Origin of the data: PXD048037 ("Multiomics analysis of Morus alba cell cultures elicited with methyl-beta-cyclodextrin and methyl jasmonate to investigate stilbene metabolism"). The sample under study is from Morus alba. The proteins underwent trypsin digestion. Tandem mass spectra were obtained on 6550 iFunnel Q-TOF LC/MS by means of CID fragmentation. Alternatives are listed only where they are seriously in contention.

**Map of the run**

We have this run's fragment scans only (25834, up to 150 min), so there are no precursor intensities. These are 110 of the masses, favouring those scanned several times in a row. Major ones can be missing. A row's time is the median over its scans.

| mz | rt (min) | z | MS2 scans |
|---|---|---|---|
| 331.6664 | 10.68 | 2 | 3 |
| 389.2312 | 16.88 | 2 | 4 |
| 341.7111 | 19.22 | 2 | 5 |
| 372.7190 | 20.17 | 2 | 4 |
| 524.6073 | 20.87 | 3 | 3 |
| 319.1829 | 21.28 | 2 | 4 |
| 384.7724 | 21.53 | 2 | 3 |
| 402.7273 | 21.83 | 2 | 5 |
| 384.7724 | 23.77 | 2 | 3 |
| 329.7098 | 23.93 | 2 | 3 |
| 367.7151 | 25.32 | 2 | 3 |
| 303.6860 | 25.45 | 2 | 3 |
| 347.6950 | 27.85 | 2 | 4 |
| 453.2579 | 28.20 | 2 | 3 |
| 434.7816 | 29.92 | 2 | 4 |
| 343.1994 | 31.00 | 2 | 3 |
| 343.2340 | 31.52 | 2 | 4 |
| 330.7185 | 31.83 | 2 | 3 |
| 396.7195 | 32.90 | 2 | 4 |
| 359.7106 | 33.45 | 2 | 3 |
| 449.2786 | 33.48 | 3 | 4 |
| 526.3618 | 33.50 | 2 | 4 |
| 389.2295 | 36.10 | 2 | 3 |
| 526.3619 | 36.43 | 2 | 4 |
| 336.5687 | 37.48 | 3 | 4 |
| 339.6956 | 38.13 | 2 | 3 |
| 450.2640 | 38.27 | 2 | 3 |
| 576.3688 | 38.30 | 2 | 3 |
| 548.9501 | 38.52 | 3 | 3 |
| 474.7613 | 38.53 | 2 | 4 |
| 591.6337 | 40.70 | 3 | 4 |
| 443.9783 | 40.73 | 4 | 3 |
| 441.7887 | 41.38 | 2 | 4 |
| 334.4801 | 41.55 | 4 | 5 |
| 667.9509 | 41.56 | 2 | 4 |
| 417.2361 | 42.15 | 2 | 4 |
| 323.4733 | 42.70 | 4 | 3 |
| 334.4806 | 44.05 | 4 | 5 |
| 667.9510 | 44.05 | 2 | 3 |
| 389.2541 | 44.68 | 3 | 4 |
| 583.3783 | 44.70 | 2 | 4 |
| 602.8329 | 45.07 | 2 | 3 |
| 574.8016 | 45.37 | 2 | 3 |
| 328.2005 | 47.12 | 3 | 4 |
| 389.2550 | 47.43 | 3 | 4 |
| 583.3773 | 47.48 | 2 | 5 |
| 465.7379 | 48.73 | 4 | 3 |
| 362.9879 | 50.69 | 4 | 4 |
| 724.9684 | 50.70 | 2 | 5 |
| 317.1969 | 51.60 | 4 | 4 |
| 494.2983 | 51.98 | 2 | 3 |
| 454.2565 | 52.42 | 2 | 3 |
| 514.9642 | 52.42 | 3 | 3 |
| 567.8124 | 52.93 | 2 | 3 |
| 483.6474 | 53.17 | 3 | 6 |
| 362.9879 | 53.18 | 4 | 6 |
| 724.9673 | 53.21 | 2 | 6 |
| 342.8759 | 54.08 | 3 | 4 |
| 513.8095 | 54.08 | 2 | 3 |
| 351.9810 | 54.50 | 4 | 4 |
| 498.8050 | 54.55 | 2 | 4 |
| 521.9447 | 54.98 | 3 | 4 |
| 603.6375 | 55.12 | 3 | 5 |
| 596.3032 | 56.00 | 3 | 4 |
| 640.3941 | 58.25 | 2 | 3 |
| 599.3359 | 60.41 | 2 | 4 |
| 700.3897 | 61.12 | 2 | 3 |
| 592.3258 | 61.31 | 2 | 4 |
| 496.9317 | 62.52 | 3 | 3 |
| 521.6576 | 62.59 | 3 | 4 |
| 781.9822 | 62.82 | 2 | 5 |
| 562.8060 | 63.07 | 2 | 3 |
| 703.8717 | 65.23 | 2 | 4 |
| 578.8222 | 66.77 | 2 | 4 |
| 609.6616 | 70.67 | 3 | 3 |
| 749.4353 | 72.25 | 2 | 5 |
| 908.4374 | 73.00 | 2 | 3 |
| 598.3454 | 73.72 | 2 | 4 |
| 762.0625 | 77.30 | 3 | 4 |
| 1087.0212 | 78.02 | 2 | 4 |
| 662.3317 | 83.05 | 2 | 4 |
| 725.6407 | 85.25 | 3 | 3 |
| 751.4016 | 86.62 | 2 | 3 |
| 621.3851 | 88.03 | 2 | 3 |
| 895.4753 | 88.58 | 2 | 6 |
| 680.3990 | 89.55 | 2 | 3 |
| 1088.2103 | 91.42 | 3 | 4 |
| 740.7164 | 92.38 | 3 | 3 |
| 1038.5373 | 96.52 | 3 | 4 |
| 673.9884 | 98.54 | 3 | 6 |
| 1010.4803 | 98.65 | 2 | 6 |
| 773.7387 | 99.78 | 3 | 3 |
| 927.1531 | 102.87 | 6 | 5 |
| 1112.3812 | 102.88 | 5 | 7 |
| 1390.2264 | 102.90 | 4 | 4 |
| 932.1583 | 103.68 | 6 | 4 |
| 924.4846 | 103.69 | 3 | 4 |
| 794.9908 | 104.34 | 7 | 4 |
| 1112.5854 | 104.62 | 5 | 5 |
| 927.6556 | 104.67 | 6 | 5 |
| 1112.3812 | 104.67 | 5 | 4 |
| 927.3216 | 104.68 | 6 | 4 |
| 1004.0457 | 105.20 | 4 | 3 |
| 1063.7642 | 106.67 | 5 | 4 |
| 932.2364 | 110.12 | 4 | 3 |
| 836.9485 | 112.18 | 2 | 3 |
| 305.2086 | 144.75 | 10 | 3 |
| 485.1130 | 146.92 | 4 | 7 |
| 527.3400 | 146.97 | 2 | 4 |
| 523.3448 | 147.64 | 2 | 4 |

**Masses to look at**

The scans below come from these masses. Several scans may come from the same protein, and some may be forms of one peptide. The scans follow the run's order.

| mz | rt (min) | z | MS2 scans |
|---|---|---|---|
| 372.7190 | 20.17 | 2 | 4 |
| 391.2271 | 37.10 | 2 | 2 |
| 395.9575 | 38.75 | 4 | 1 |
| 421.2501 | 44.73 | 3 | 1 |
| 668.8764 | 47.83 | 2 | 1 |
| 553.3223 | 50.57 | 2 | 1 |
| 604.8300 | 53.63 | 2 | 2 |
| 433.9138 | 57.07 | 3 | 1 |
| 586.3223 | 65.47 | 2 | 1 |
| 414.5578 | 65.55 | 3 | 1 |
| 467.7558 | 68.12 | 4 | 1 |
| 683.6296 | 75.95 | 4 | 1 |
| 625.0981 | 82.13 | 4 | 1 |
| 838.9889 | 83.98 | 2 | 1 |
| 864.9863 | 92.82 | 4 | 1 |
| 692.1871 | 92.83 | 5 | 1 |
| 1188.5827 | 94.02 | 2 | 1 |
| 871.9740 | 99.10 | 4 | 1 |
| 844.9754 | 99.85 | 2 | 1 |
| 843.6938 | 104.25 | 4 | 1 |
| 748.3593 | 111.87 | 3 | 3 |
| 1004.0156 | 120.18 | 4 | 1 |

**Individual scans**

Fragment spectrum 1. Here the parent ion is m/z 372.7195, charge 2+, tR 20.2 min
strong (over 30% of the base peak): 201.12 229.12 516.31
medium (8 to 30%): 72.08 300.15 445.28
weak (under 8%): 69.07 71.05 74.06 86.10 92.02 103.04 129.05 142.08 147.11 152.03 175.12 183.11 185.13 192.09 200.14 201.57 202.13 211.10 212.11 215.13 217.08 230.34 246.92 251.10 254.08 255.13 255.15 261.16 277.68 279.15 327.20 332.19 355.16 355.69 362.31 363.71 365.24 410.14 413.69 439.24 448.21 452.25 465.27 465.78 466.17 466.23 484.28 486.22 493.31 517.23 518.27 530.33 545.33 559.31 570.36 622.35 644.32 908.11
Proposed sequence: DIALANK
Reliability: 90%
From: 1-deoxy-D-xylulose-5-phosphate reductoisomerase (DXR, A0A1D8KVV4, Morus alba)
Peak identities:
Imm-L/I: 86.10
y1: 147.11
internal-IA: 185.13
a2: 201.12
a2+i: 202.13
b2: 229.12
y2: 261.16
b3: 300.15
y3: 332.19
parent-H2O^2: 363.71
y4: 445.28
b5: 484.28
y5: 516.31

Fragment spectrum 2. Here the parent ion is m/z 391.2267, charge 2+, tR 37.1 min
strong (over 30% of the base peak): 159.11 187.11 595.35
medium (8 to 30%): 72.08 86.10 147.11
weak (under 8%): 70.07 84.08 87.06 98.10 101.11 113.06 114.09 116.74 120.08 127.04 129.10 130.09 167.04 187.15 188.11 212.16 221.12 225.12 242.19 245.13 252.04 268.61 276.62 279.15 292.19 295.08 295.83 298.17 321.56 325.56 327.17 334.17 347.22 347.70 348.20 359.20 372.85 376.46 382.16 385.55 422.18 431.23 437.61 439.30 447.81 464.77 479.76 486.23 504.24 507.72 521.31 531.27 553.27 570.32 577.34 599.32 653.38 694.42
Proposed sequence: SVFTSIK
Reliability: 90%
From: protein-serine/threonine phosphatase (L484_017250, W9S4N3, Morus notabilis)
Peak identities:
Imm-V: 72.08
Imm-K-NH3: 84.08
Imm-L/I: 86.10
Imm-F: 120.08
y1-H2O: 129.10
y1-NH3: 130.09
y1: 147.11
a2: 159.11
b2: 187.11
y2-H2O: 242.19
b3: 334.17
y3: 347.22
b5-H2O: 504.24
y5-H2O: 577.34
y5: 595.35
y6: 694.42

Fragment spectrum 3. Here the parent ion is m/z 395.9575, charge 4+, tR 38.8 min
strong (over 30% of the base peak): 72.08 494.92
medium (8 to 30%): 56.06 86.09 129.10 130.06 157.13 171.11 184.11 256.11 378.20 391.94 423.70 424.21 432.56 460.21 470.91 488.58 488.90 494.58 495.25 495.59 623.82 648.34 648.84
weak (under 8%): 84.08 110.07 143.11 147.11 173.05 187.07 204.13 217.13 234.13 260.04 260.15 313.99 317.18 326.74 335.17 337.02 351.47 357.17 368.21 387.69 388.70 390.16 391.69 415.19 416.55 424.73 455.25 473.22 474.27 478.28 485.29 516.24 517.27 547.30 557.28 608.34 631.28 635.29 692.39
Proposed sequence: VADALKHPNWNMGK
Reliability: 99%
From: 1-deoxy-D-xylulose-5-phosphate reductoisomerase (DXR, A0A1D8KVV4, Morus alba)
Peak identities:
Imm-V: 72.08
Imm-K-NH3: 84.08
Imm-L/I: 86.09
y1-H2O: 129.10
b2: 171.11
y2: 204.13
y3: 335.17
b4: 357.17
b7^2: 368.21
b10^3: 378.20
y7-NH3^2: 415.19
y7^2: 423.70
y11^3: 432.56
y13^3: 494.58
y13^3+i: 494.92
b11^2: 623.82
y5: 635.29
y11^2: 648.34
y11^2+i: 648.84

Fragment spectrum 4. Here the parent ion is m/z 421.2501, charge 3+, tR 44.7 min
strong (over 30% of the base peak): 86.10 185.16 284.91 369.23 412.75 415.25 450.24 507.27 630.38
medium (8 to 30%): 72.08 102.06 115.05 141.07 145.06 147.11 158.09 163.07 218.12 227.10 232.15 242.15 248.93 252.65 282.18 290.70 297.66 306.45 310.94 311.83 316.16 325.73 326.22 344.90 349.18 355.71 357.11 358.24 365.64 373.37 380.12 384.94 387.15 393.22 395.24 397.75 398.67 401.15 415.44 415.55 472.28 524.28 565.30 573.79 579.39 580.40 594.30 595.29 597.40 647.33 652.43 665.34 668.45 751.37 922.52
Proposed sequence: RIILTASGGAFR
Reliability: 90%
From: 1-deoxy-D-xylulose-5-phosphate reductoisomerase (DXR, A0A1D8KVV4, Morus alba)
Peak identities:
Imm-L/I: 86.10
y6^2: 297.66
b6-H2O^2: 325.73
b7-H2O^2: 369.23
y3: 393.22
b8-H2O^2: 397.75
parent-H2O^3: 415.25
y4: 450.24
y5: 507.27
b5-H2O: 579.39
y6: 594.30
b5: 597.40
y7-H2O: 647.33
y7: 665.34
b6: 668.45

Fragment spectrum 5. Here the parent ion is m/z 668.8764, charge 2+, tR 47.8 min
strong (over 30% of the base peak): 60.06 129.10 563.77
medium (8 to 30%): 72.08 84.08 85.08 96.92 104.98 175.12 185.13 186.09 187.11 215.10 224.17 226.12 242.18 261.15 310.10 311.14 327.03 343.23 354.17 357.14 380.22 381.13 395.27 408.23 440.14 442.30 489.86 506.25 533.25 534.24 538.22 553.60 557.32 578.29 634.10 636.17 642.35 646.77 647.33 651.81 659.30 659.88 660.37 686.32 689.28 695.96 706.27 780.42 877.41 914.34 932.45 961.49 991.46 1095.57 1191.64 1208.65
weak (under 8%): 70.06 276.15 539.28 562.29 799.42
Proposed sequence: KITVDSATLFNK
Reliability: 99%
From: 1-deoxy-D-xylulose-5-phosphate reductoisomerase (DXR, A0A1D8KVV4, Morus alba)
Peak identities:
Imm-V: 72.08
Imm-K-NH3: 84.08
y1-H2O: 129.10
b2-H2O: 224.17
b2: 242.18
y2: 261.15
b3: 343.23
y3: 408.23
b4: 442.30
y10-H2O^2: 539.28
b5: 557.32
parent-H2O^2: 659.88
parent-NH3^2: 660.37
y7: 780.42
b8-NH3: 799.42
y10: 1095.57
y11-NH3: 1191.64
y11: 1208.65

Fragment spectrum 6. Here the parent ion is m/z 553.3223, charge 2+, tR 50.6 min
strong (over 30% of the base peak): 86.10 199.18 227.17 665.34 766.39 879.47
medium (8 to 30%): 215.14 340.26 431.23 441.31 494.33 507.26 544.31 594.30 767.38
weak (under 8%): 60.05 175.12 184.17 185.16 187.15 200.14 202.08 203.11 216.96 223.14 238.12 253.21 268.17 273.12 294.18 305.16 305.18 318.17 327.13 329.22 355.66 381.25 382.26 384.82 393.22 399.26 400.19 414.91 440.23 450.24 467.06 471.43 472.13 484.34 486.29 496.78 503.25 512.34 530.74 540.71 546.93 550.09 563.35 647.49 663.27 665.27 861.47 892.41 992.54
Relative to scan 4, this peptide measures about 156.10 Da lighter. Recurring here: scan 4's y3, y5, y6 and y7. Moved by the same mass: scan 4's b5 to 441.31 (b4 here), b6 to 512.34 (b5 here).
Proposed sequence: IILTASGGAFR
Reliability: 99%
From: 1-deoxy-D-xylulose-5-phosphate reductoisomerase (DXR, A0A1D8KVV4, Morus alba)
Peak identities:
Imm-L/I: 86.10
y1: 175.12
a2: 199.18
internal-LT: 215.14
b2: 227.17
internal-ASGG: 273.12
y2-NH3: 305.16
b3: 340.26
y3: 393.22
internal-ILTA: 399.26
y9-H2O^2: 431.23
y9^2: 440.23
b4: 441.31
b5-H2O: 494.33
y10^2: 496.78
y5: 507.26
b5: 512.34
parent-H2O^2: 544.31
y6: 594.30
y7: 665.34
y8: 766.39
y9-H2O: 861.47
y9: 879.47
y10: 992.54

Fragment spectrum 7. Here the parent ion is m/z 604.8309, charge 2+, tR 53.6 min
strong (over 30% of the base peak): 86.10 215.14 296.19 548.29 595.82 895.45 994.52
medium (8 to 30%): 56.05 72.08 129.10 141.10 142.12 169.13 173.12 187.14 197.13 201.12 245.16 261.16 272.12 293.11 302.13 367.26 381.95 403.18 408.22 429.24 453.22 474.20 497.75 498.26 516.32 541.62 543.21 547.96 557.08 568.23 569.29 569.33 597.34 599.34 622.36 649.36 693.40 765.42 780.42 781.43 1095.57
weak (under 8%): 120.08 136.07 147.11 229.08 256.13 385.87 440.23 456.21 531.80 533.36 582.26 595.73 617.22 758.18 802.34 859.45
Against scan 5, this peptide measures about 128.09 Da lighter. The peaks in common include that scan's y2, y3, y7 and y10. Shifted by that mass: scan 5's b3 to 215.14 (b2 here), b5 to 429.24 (b4 here).
Proposed sequence: ITVDSATLFNK
Reliability: 99%
From: 1-deoxy-D-xylulose-5-phosphate reductoisomerase (DXR, A0A1D8KVV4, Morus alba)
Peak identities:
Imm-V: 72.08
Imm-L/I: 86.10
Imm-F: 120.08
y1-H2O: 129.10
y1: 147.11
a2: 187.14
b2-H2O: 197.13
internal-TV: 201.12
b2: 215.14
y2: 261.16
b3-H2O: 296.19
y3: 408.22
b4: 429.24
b5-H2O: 498.26
y10^2: 548.29
b6-H2O: 569.29
parent-H2O^2: 595.82
y5: 622.36
y6: 693.40
y7: 780.42
y8: 895.45
y9: 994.52
y10: 1095.57

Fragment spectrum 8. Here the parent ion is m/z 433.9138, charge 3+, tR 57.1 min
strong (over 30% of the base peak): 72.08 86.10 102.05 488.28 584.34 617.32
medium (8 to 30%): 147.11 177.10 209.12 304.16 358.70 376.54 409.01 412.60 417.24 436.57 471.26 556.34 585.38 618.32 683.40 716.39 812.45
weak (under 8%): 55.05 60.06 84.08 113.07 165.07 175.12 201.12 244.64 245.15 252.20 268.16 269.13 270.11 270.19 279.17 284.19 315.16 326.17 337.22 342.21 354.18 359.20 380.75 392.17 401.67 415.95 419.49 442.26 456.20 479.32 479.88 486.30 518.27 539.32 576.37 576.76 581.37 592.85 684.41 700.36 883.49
Proposed sequence: KGADVLVEALER
Reliability: 99%
From: Acetolactate synthase (L484_001099, W9R5V6, Morus notabilis)
Peak identities:
Imm-V: 72.08
Imm-L/I: 86.10
Imm-E: 102.05
y1: 175.12
y3^2: 209.12
y4^2: 244.64
y2: 304.16
b7^2: 342.21
b4-H2O: 354.18
y6^2: 358.70
y3: 417.24
b5: 471.26
y4: 488.28
a6: 556.34
b6: 584.34
y5: 617.32
b7: 683.40
y6: 716.39
b8: 812.45
b9: 883.49

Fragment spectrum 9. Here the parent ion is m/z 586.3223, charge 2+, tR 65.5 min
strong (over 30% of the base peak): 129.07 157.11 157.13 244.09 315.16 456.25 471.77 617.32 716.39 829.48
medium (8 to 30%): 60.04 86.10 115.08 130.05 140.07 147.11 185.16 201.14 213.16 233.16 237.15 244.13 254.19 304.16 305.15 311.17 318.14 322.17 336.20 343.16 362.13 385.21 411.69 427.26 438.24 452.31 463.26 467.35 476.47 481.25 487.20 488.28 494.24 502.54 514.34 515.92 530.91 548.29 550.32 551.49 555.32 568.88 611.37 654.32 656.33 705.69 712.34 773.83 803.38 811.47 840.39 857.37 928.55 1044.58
Compared with scan 8, this peptide measures about 128.09 Da lighter. The peaks in common include that scan's y2, y4, y5 and y6. Moved by the same mass: scan 8's b5 to 343.16 (b4 here), b6 to 456.25 (b5 here), b7 to 555.32 (b6 here).
Proposed sequence: GADVLVEALER
Reliability: 99%
From: Acetolactate synthase (L484_001099, W9R5V6, Morus notabilis)
Peak identities:
Imm-L/I: 86.10
b2: 129.07
y1-H2O: 157.11
b3: 244.09
y2: 304.16
a4: 315.16
b4: 343.16
internal-DVLV: 427.26
b5-H2O: 438.24
b5: 456.25
y4: 488.28
b6: 555.32
y5: 617.32
y6: 716.39
y7-H2O: 811.47
y7: 829.48
y8: 928.55

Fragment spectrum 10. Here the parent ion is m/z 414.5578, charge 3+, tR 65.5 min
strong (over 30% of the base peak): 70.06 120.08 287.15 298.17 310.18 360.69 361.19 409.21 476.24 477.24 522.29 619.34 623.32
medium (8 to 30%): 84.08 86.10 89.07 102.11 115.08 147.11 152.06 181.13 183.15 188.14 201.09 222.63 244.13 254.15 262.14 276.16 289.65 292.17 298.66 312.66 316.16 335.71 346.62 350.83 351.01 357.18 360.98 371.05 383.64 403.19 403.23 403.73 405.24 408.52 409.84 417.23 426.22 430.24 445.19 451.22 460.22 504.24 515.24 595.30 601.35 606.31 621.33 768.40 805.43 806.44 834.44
Proposed sequence: FKAEFPIFDK
Reliability: 99%
From: Glutathione peroxidase (L484_024694, W9RT74, Morus notabilis)
Peak identities:
Imm-P: 70.06
Imm-K-NH3: 84.08
Imm-L/I: 86.10
Imm-F: 120.08
y1: 147.11
y2-H2O: 244.13
y2: 262.14
y5^2: 310.18
b6^2: 360.69
y3: 409.21
b7^2: 417.23
b4: 476.24
y4: 522.29
y5: 619.34
b5: 623.32

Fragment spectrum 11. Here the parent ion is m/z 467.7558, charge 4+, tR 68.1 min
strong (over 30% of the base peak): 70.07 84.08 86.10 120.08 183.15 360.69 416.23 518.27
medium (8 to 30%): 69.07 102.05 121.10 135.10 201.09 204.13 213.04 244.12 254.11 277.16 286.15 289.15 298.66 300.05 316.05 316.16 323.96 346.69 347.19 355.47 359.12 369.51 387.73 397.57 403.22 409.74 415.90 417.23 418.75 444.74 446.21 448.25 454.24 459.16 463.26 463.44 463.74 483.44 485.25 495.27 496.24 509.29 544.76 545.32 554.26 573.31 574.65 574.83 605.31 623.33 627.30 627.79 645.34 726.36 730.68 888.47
Against scan 10, this peptide measures about 626.34 Da heavier. Shared peaks include scan 10's b6^2 and b7^2. Shifted by that mass: that scan's y2 to 888.47 (y8 here).
Proposed sequence: FKAEFPIFDKVEVNGK
Reliability: 90%
From: Glutathione peroxidase (L484_024694, W9RT74, Morus notabilis)
Peak identities:
Imm-P: 70.07
Imm-K-NH3: 84.08
Imm-L/I: 86.10
Imm-E: 102.05
Imm-F: 120.08
y2: 204.13
b6^2: 360.69
y11^3: 415.90
b7^2: 417.23
y8^2: 444.74
parent-H2O^4: 463.26
y9^2: 518.27
b5-H2O: 605.31
parent^3: 623.33
y6: 645.34
y8: 888.47

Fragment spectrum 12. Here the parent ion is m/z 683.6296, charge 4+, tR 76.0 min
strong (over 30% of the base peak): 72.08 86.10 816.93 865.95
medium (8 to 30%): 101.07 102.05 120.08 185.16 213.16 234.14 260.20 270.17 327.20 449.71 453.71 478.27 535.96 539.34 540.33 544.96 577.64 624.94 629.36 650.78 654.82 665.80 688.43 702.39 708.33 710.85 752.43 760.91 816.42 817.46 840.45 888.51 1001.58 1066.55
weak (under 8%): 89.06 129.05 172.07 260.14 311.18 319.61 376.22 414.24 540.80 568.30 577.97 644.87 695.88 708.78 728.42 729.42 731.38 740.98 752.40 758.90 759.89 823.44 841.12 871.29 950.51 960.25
Proposed sequence: unassigned

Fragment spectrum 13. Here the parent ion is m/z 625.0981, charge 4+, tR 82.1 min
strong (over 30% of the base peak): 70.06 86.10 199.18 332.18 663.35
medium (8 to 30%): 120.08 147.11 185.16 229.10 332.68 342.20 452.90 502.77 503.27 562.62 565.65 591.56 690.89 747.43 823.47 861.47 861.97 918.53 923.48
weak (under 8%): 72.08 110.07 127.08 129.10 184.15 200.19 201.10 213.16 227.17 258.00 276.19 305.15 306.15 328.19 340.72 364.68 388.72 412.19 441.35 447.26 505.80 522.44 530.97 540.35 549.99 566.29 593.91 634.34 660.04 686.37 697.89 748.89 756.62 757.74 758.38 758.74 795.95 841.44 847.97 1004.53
Proposed sequence: LLDVIVPHQEHVLPMIPSGGAFK
Reliability: 90%
From: Acetolactate synthase (L484_001099, W9R5V6, Morus notabilis)
Peak identities:
Imm-P: 70.06
Imm-V: 72.08
Imm-L/I: 86.10
Imm-H: 110.07
Imm-F: 120.08
y1: 147.11
internal-VI-CO: 185.16
a2: 199.18
internal-VI: 213.16
b2: 227.17
internal-PM: 229.10
internal-LDV: 328.19
y7^2: 332.18
b3: 342.20
y8^2: 388.72
y10^2: 502.77
y10^2+i: 503.27
b14^3: 530.97
y6: 566.29
y7: 663.35
y19^3: 686.37
b12^2: 690.89
b13^2: 747.43
y21^3: 757.74
b14^2: 795.95
b15^2: 861.47
b15^2+i: 861.97
y10: 1004.53

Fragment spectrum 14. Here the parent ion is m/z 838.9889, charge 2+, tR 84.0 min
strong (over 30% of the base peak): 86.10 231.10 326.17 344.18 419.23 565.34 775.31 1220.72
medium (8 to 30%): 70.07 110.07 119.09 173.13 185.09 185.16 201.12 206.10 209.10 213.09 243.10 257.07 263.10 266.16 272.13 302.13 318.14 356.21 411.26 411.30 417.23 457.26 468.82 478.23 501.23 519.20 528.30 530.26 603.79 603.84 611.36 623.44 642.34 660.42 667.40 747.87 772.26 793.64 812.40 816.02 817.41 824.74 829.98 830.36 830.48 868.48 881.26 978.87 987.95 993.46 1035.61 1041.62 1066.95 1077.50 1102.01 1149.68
Proposed sequence: ETLIAGGPFILPLAHK
Reliability: 90%
From: 1-deoxy-D-xylulose-5-phosphate reductoisomerase (DXR, A0A1D8KVV4, Morus alba)
Peak identities:
Imm-P: 70.07
Imm-L/I: 86.10
Imm-H: 110.07
b2: 231.10
b3-H2O: 326.17
b3: 344.18
b4: 457.26
b5: 528.30
y5: 565.34
b7: 642.34
y13^2: 667.40
parent-H2O^2: 829.98
parent-NH3^2: 830.48
y11: 1149.68
y12: 1220.72

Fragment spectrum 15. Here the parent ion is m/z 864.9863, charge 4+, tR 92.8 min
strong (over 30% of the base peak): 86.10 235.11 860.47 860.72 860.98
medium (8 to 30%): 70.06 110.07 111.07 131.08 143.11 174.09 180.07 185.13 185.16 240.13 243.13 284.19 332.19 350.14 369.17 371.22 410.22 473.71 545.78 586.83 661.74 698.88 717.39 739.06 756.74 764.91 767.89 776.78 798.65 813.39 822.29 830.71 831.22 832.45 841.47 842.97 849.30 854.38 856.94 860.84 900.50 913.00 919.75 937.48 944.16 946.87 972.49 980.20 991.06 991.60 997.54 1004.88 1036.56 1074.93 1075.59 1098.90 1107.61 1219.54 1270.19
Proposed sequence: HPDAVTVVTGIVGC(+57.02)AGLKPTVAAIEAGKDIALANK
Reliability: 90%
From: 1-deoxy-D-xylulose-5-phosphate reductoisomerase (DXR, A0A1D8KVV4, Morus alba)
Peak identities:
Imm-P: 70.06
Imm-L/I: 86.10
Imm-H: 110.07
y2^2: 131.08
b2: 235.11
y3: 332.19
b3: 350.14
internal-AVTV: 371.22
b8^2: 410.22
b23^3: 739.06
y23^3: 756.74
b16^2: 767.89
b24^3: 776.78
y34^4: 830.71
y17^2: 841.47
parent-H2O^4: 860.47
parent-NH3^4: 860.72
parent-NH3^4+i: 860.98
b31^3: 1004.88
y33^3: 1074.93

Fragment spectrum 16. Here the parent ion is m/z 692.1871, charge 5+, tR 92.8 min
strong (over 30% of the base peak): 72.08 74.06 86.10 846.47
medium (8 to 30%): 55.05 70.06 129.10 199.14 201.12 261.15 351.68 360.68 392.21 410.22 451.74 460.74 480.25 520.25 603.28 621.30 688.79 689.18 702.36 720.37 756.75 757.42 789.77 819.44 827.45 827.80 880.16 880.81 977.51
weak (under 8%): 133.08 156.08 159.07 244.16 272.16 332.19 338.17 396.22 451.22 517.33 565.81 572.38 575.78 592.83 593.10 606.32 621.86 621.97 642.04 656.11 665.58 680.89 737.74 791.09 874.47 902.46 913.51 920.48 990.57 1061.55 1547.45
Same neutral mass as scan 15, in a different charge state and at about the same time. Shared peaks include that scan's b8^2, y3 and y23^3.
Proposed sequence: HPDAVTVVTGIVGC(+57.02)AGLKPTVAAIEAGKDIALANK
Reliability: 90%
From: 1-deoxy-D-xylulose-5-phosphate reductoisomerase (DXR, A0A1D8KVV4, Morus alba)
Peak identities:
Imm-P: 70.06
Imm-V: 72.08
y1^2: 74.06
Imm-L/I: 86.10
y1-H2O: 129.10
internal-VT: 201.12
y2: 261.15
internal-AVT: 272.16
y3: 332.19
b7-H2O^2: 351.68
b7^2: 360.68
b8^2: 410.22
b9-H2O^2: 451.74
b9^2: 460.74
b10-H2O^2: 480.25
b5: 520.25
b6-H2O: 603.28
b6: 621.30
y12^2: 621.86
parent-NH3^5: 688.79
b7-H2O: 702.36
b7: 720.37
y22^3: 737.74
y23^3: 756.75
y24^3: 789.77
b8: 819.44
y26^3: 846.47
y27^3: 880.16
b9-H2O: 902.46
b9: 920.48
b10: 977.51
y20^2: 990.57

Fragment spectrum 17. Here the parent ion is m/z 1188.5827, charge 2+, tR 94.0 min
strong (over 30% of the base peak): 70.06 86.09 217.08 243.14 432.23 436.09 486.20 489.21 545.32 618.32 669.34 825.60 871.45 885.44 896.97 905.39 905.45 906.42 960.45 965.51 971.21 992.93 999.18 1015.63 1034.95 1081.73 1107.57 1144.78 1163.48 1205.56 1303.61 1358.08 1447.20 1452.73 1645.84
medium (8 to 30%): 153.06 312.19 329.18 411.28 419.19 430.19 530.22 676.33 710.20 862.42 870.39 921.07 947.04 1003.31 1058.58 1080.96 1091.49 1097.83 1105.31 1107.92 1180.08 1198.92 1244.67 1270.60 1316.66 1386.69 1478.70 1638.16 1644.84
Proposed sequence: SEMVTSPSLEEIIHYDLWAR
Reliability: 90%
From: 1-deoxy-D-xylulose-5-phosphate reductoisomerase (DXR, A0A1D8KVV4, Morus alba)
Peak identities:
Imm-P: 70.06
b2: 217.08
y3: 432.23
b5-H2O: 530.22
y4: 545.32
internal-PSLEEI: 669.34
y14^2: 871.45
y7: 960.45
y16^2: 965.51
parent-NH3^2: 1180.08
b12: 1303.61
y13: 1644.84
y13+i: 1645.84

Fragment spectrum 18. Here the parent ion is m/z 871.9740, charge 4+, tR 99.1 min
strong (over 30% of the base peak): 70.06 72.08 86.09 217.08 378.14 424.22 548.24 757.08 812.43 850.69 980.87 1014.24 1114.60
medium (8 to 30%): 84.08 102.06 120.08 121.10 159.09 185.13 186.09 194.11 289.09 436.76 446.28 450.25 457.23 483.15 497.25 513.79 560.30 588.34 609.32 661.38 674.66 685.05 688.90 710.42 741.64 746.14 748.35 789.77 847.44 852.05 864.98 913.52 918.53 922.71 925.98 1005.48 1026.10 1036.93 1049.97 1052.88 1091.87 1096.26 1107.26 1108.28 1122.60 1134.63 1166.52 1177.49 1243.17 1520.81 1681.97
Proposed sequence: no reliable match

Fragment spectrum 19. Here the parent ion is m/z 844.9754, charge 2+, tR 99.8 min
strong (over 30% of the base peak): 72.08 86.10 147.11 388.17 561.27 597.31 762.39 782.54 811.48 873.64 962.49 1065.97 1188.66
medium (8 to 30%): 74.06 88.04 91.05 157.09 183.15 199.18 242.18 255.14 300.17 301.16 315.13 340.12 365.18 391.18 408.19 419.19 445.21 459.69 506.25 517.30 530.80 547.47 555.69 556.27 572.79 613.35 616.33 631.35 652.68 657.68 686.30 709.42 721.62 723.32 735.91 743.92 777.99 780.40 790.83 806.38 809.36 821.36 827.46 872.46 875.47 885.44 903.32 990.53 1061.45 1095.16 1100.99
Proposed sequence: TTNALLISLMNQLEK
Reliability: 90%
From: Vacuolar protein sorting-associated protein VTA1-like protein (L484_012446, W9R0Y5, Morus notabilis)
Peak identities:
Imm-L/I: 86.10
y1: 147.11
y4: 517.30
b6-NH3: 597.31
y5: 631.35
b7-H2O: 709.42
y13^2: 743.92
y6: 762.39
y7: 875.47
y8: 962.49
y10: 1188.66

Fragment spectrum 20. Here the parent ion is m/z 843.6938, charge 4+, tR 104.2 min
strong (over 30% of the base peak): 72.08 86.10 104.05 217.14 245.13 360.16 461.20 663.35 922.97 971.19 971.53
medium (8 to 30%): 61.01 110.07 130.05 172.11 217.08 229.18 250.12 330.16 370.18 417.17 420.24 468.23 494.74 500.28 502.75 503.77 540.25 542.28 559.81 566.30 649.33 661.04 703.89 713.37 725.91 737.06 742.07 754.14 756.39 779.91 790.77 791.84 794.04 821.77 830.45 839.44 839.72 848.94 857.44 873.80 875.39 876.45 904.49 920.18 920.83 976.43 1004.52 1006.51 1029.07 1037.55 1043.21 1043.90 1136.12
Relative to scan 13, the neutral mass is about 874.38 Da heavier. The peaks in common include scan 13's y6, y7 and y10.
Proposed sequence: MLDTPGPYLLDVIVPHQEHVLPMIPSGGAFK
Reliability: 90%
From: Acetolactate synthase (L484_001099, W9R5V6, Morus notabilis)
Peak identities:
Imm-V: 72.08
Imm-L/I: 86.10
Imm-M: 104.05
Imm-H: 110.07
internal-DT: 217.08
a2: 217.14
b2: 245.13
b3: 360.16
b4: 461.20
b5-H2O: 540.25
y6: 566.30
y7: 663.35
parent-NH3^4: 839.44
b8: 875.39
y17^2: 922.97
y27^3: 971.19
y27^3+i: 971.53
y10: 1004.52
y19^2: 1029.07
y29^3: 1043.21
y21^2: 1136.12

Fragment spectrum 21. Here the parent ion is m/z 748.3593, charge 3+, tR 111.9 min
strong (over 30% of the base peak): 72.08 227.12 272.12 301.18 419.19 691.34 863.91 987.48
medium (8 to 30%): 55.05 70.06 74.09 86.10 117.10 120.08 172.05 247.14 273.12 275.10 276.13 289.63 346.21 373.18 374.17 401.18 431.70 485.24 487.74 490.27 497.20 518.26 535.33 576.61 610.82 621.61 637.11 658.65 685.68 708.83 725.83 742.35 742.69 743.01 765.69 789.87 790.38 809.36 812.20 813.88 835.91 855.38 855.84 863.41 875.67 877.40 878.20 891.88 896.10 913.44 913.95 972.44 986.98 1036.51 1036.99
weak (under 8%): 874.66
Proposed sequence: no confident match

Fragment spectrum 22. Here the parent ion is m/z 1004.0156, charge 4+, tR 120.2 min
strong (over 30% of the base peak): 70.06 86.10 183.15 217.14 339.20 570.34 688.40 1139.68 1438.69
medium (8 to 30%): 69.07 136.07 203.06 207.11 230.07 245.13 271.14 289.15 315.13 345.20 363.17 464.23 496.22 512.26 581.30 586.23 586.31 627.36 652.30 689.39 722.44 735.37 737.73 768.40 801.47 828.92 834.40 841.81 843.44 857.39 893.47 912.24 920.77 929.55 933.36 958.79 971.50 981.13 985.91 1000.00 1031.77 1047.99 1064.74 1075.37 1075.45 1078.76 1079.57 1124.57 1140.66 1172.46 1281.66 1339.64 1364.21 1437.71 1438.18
Proposed sequence: MIGSGLQGVDFYAINTDAQALVHSAAENPLQIGELLTR
Reliability: 60%
From: Cell division protein FtsZ-1-like protein (L484_014029, W9RBJ2, Morus notabilis), if the peptide is right
Peak identities:
Imm-P: 70.06
Imm-L/I: 86.10
Imm-Y: 136.07
a2: 217.14
b2: 245.13
internal-AQA: 271.14
internal-DAQ: 315.13
internal-PLQ: 339.20
y10^2: 570.34
y11^2: 627.36
y6: 688.40
y7: 801.47
b9: 843.44
y8: 929.55
y10: 1139.68
b13: 1339.64
y26-H2O^2: 1364.21
b28^2: 1437.71

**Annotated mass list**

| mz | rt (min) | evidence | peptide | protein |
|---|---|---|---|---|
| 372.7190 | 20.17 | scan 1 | DIALANK | DXR |
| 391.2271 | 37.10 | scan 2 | SVFTSIK | protein-serine/threonine phosphatase (W9S4N3) |
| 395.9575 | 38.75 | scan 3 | VADALKHPNWNMGK | DXR |
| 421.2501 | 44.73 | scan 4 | RIILTASGGAFR | DXR |
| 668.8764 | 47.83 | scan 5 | KITVDSATLFNK | DXR |
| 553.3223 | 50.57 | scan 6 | IILTASGGAFR | DXR |
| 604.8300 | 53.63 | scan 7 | ITVDSATLFNK | DXR |
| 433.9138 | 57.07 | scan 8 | KGADVLVEALER | Acetolactate synthase (W9R5V6) |
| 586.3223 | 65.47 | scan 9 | GADVLVEALER | Acetolactate synthase (W9R5V6) |
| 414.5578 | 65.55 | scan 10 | FKAEFPIFDK | Glutathione peroxidase (W9RT74) |
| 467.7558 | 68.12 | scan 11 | FKAEFPIFDKVEVNGK | Glutathione peroxidase (W9RT74) |
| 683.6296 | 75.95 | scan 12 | no label | - |
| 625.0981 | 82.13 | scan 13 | LLDVIVPHQEHVLPMIPSGGAFK | Acetolactate synthase (W9R5V6) |
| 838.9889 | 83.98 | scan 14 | ETLIAGGPFILPLAHK | DXR |
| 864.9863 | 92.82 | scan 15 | HPDAVTVVTGIVGC(+57.02)AGLKPTVAAIEAGKDIALANK | DXR |
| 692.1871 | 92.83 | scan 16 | HPDAVTVVTGIVGC(+57.02)AGLKPTVAAIEAGKDIALANK | DXR |
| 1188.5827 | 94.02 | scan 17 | SEMVTSPSLEEIIHYDLWAR | DXR |
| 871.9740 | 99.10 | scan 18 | no label | - |
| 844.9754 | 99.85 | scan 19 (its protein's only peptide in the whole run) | TTNALLISLMNQLEK | Vacuolar protein sorting-associated protein VTA1-like protein (W9R0Y5) (rests on one peptide) |
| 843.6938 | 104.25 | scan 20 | MLDTPGPYLLDVIVPHQEHVLPMIPSGGAFK | Acetolactate synthase (W9R5V6) |
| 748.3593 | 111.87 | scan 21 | no label | - |
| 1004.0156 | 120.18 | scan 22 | MIGSGLQGVDFYAINTDAQALVHSAAENPLQIGELLTR (uncertain) | Cell division protein FtsZ-1-like protein (W9RBJ2), if the peptide is right |

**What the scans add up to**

- Scans 1, 3, 4, 5, 6, 7, 14, 15, 16 and 17: 9 peptides of 1-deoxy-D-xylulose-5-phosphate reductoisomerase (DXR, A0A1D8KVV4, Morus alba). These scans cover residues 164-214, 243-254, 266-291 and 435-454 of its 471 residues.
- Scans 8, 9, 13 and 20: 4 peptides of Acetolactate synthase (L484_001099, W9R5V6, Morus notabilis). These scans cover residues 93-104 and 624-654 of its 666 residues.
- Scans 10 and 11: 2 peptides of Glutathione peroxidase (L484_024694, W9RT74, Morus notabilis). These scans cover residues 94-109 of its 184 residues.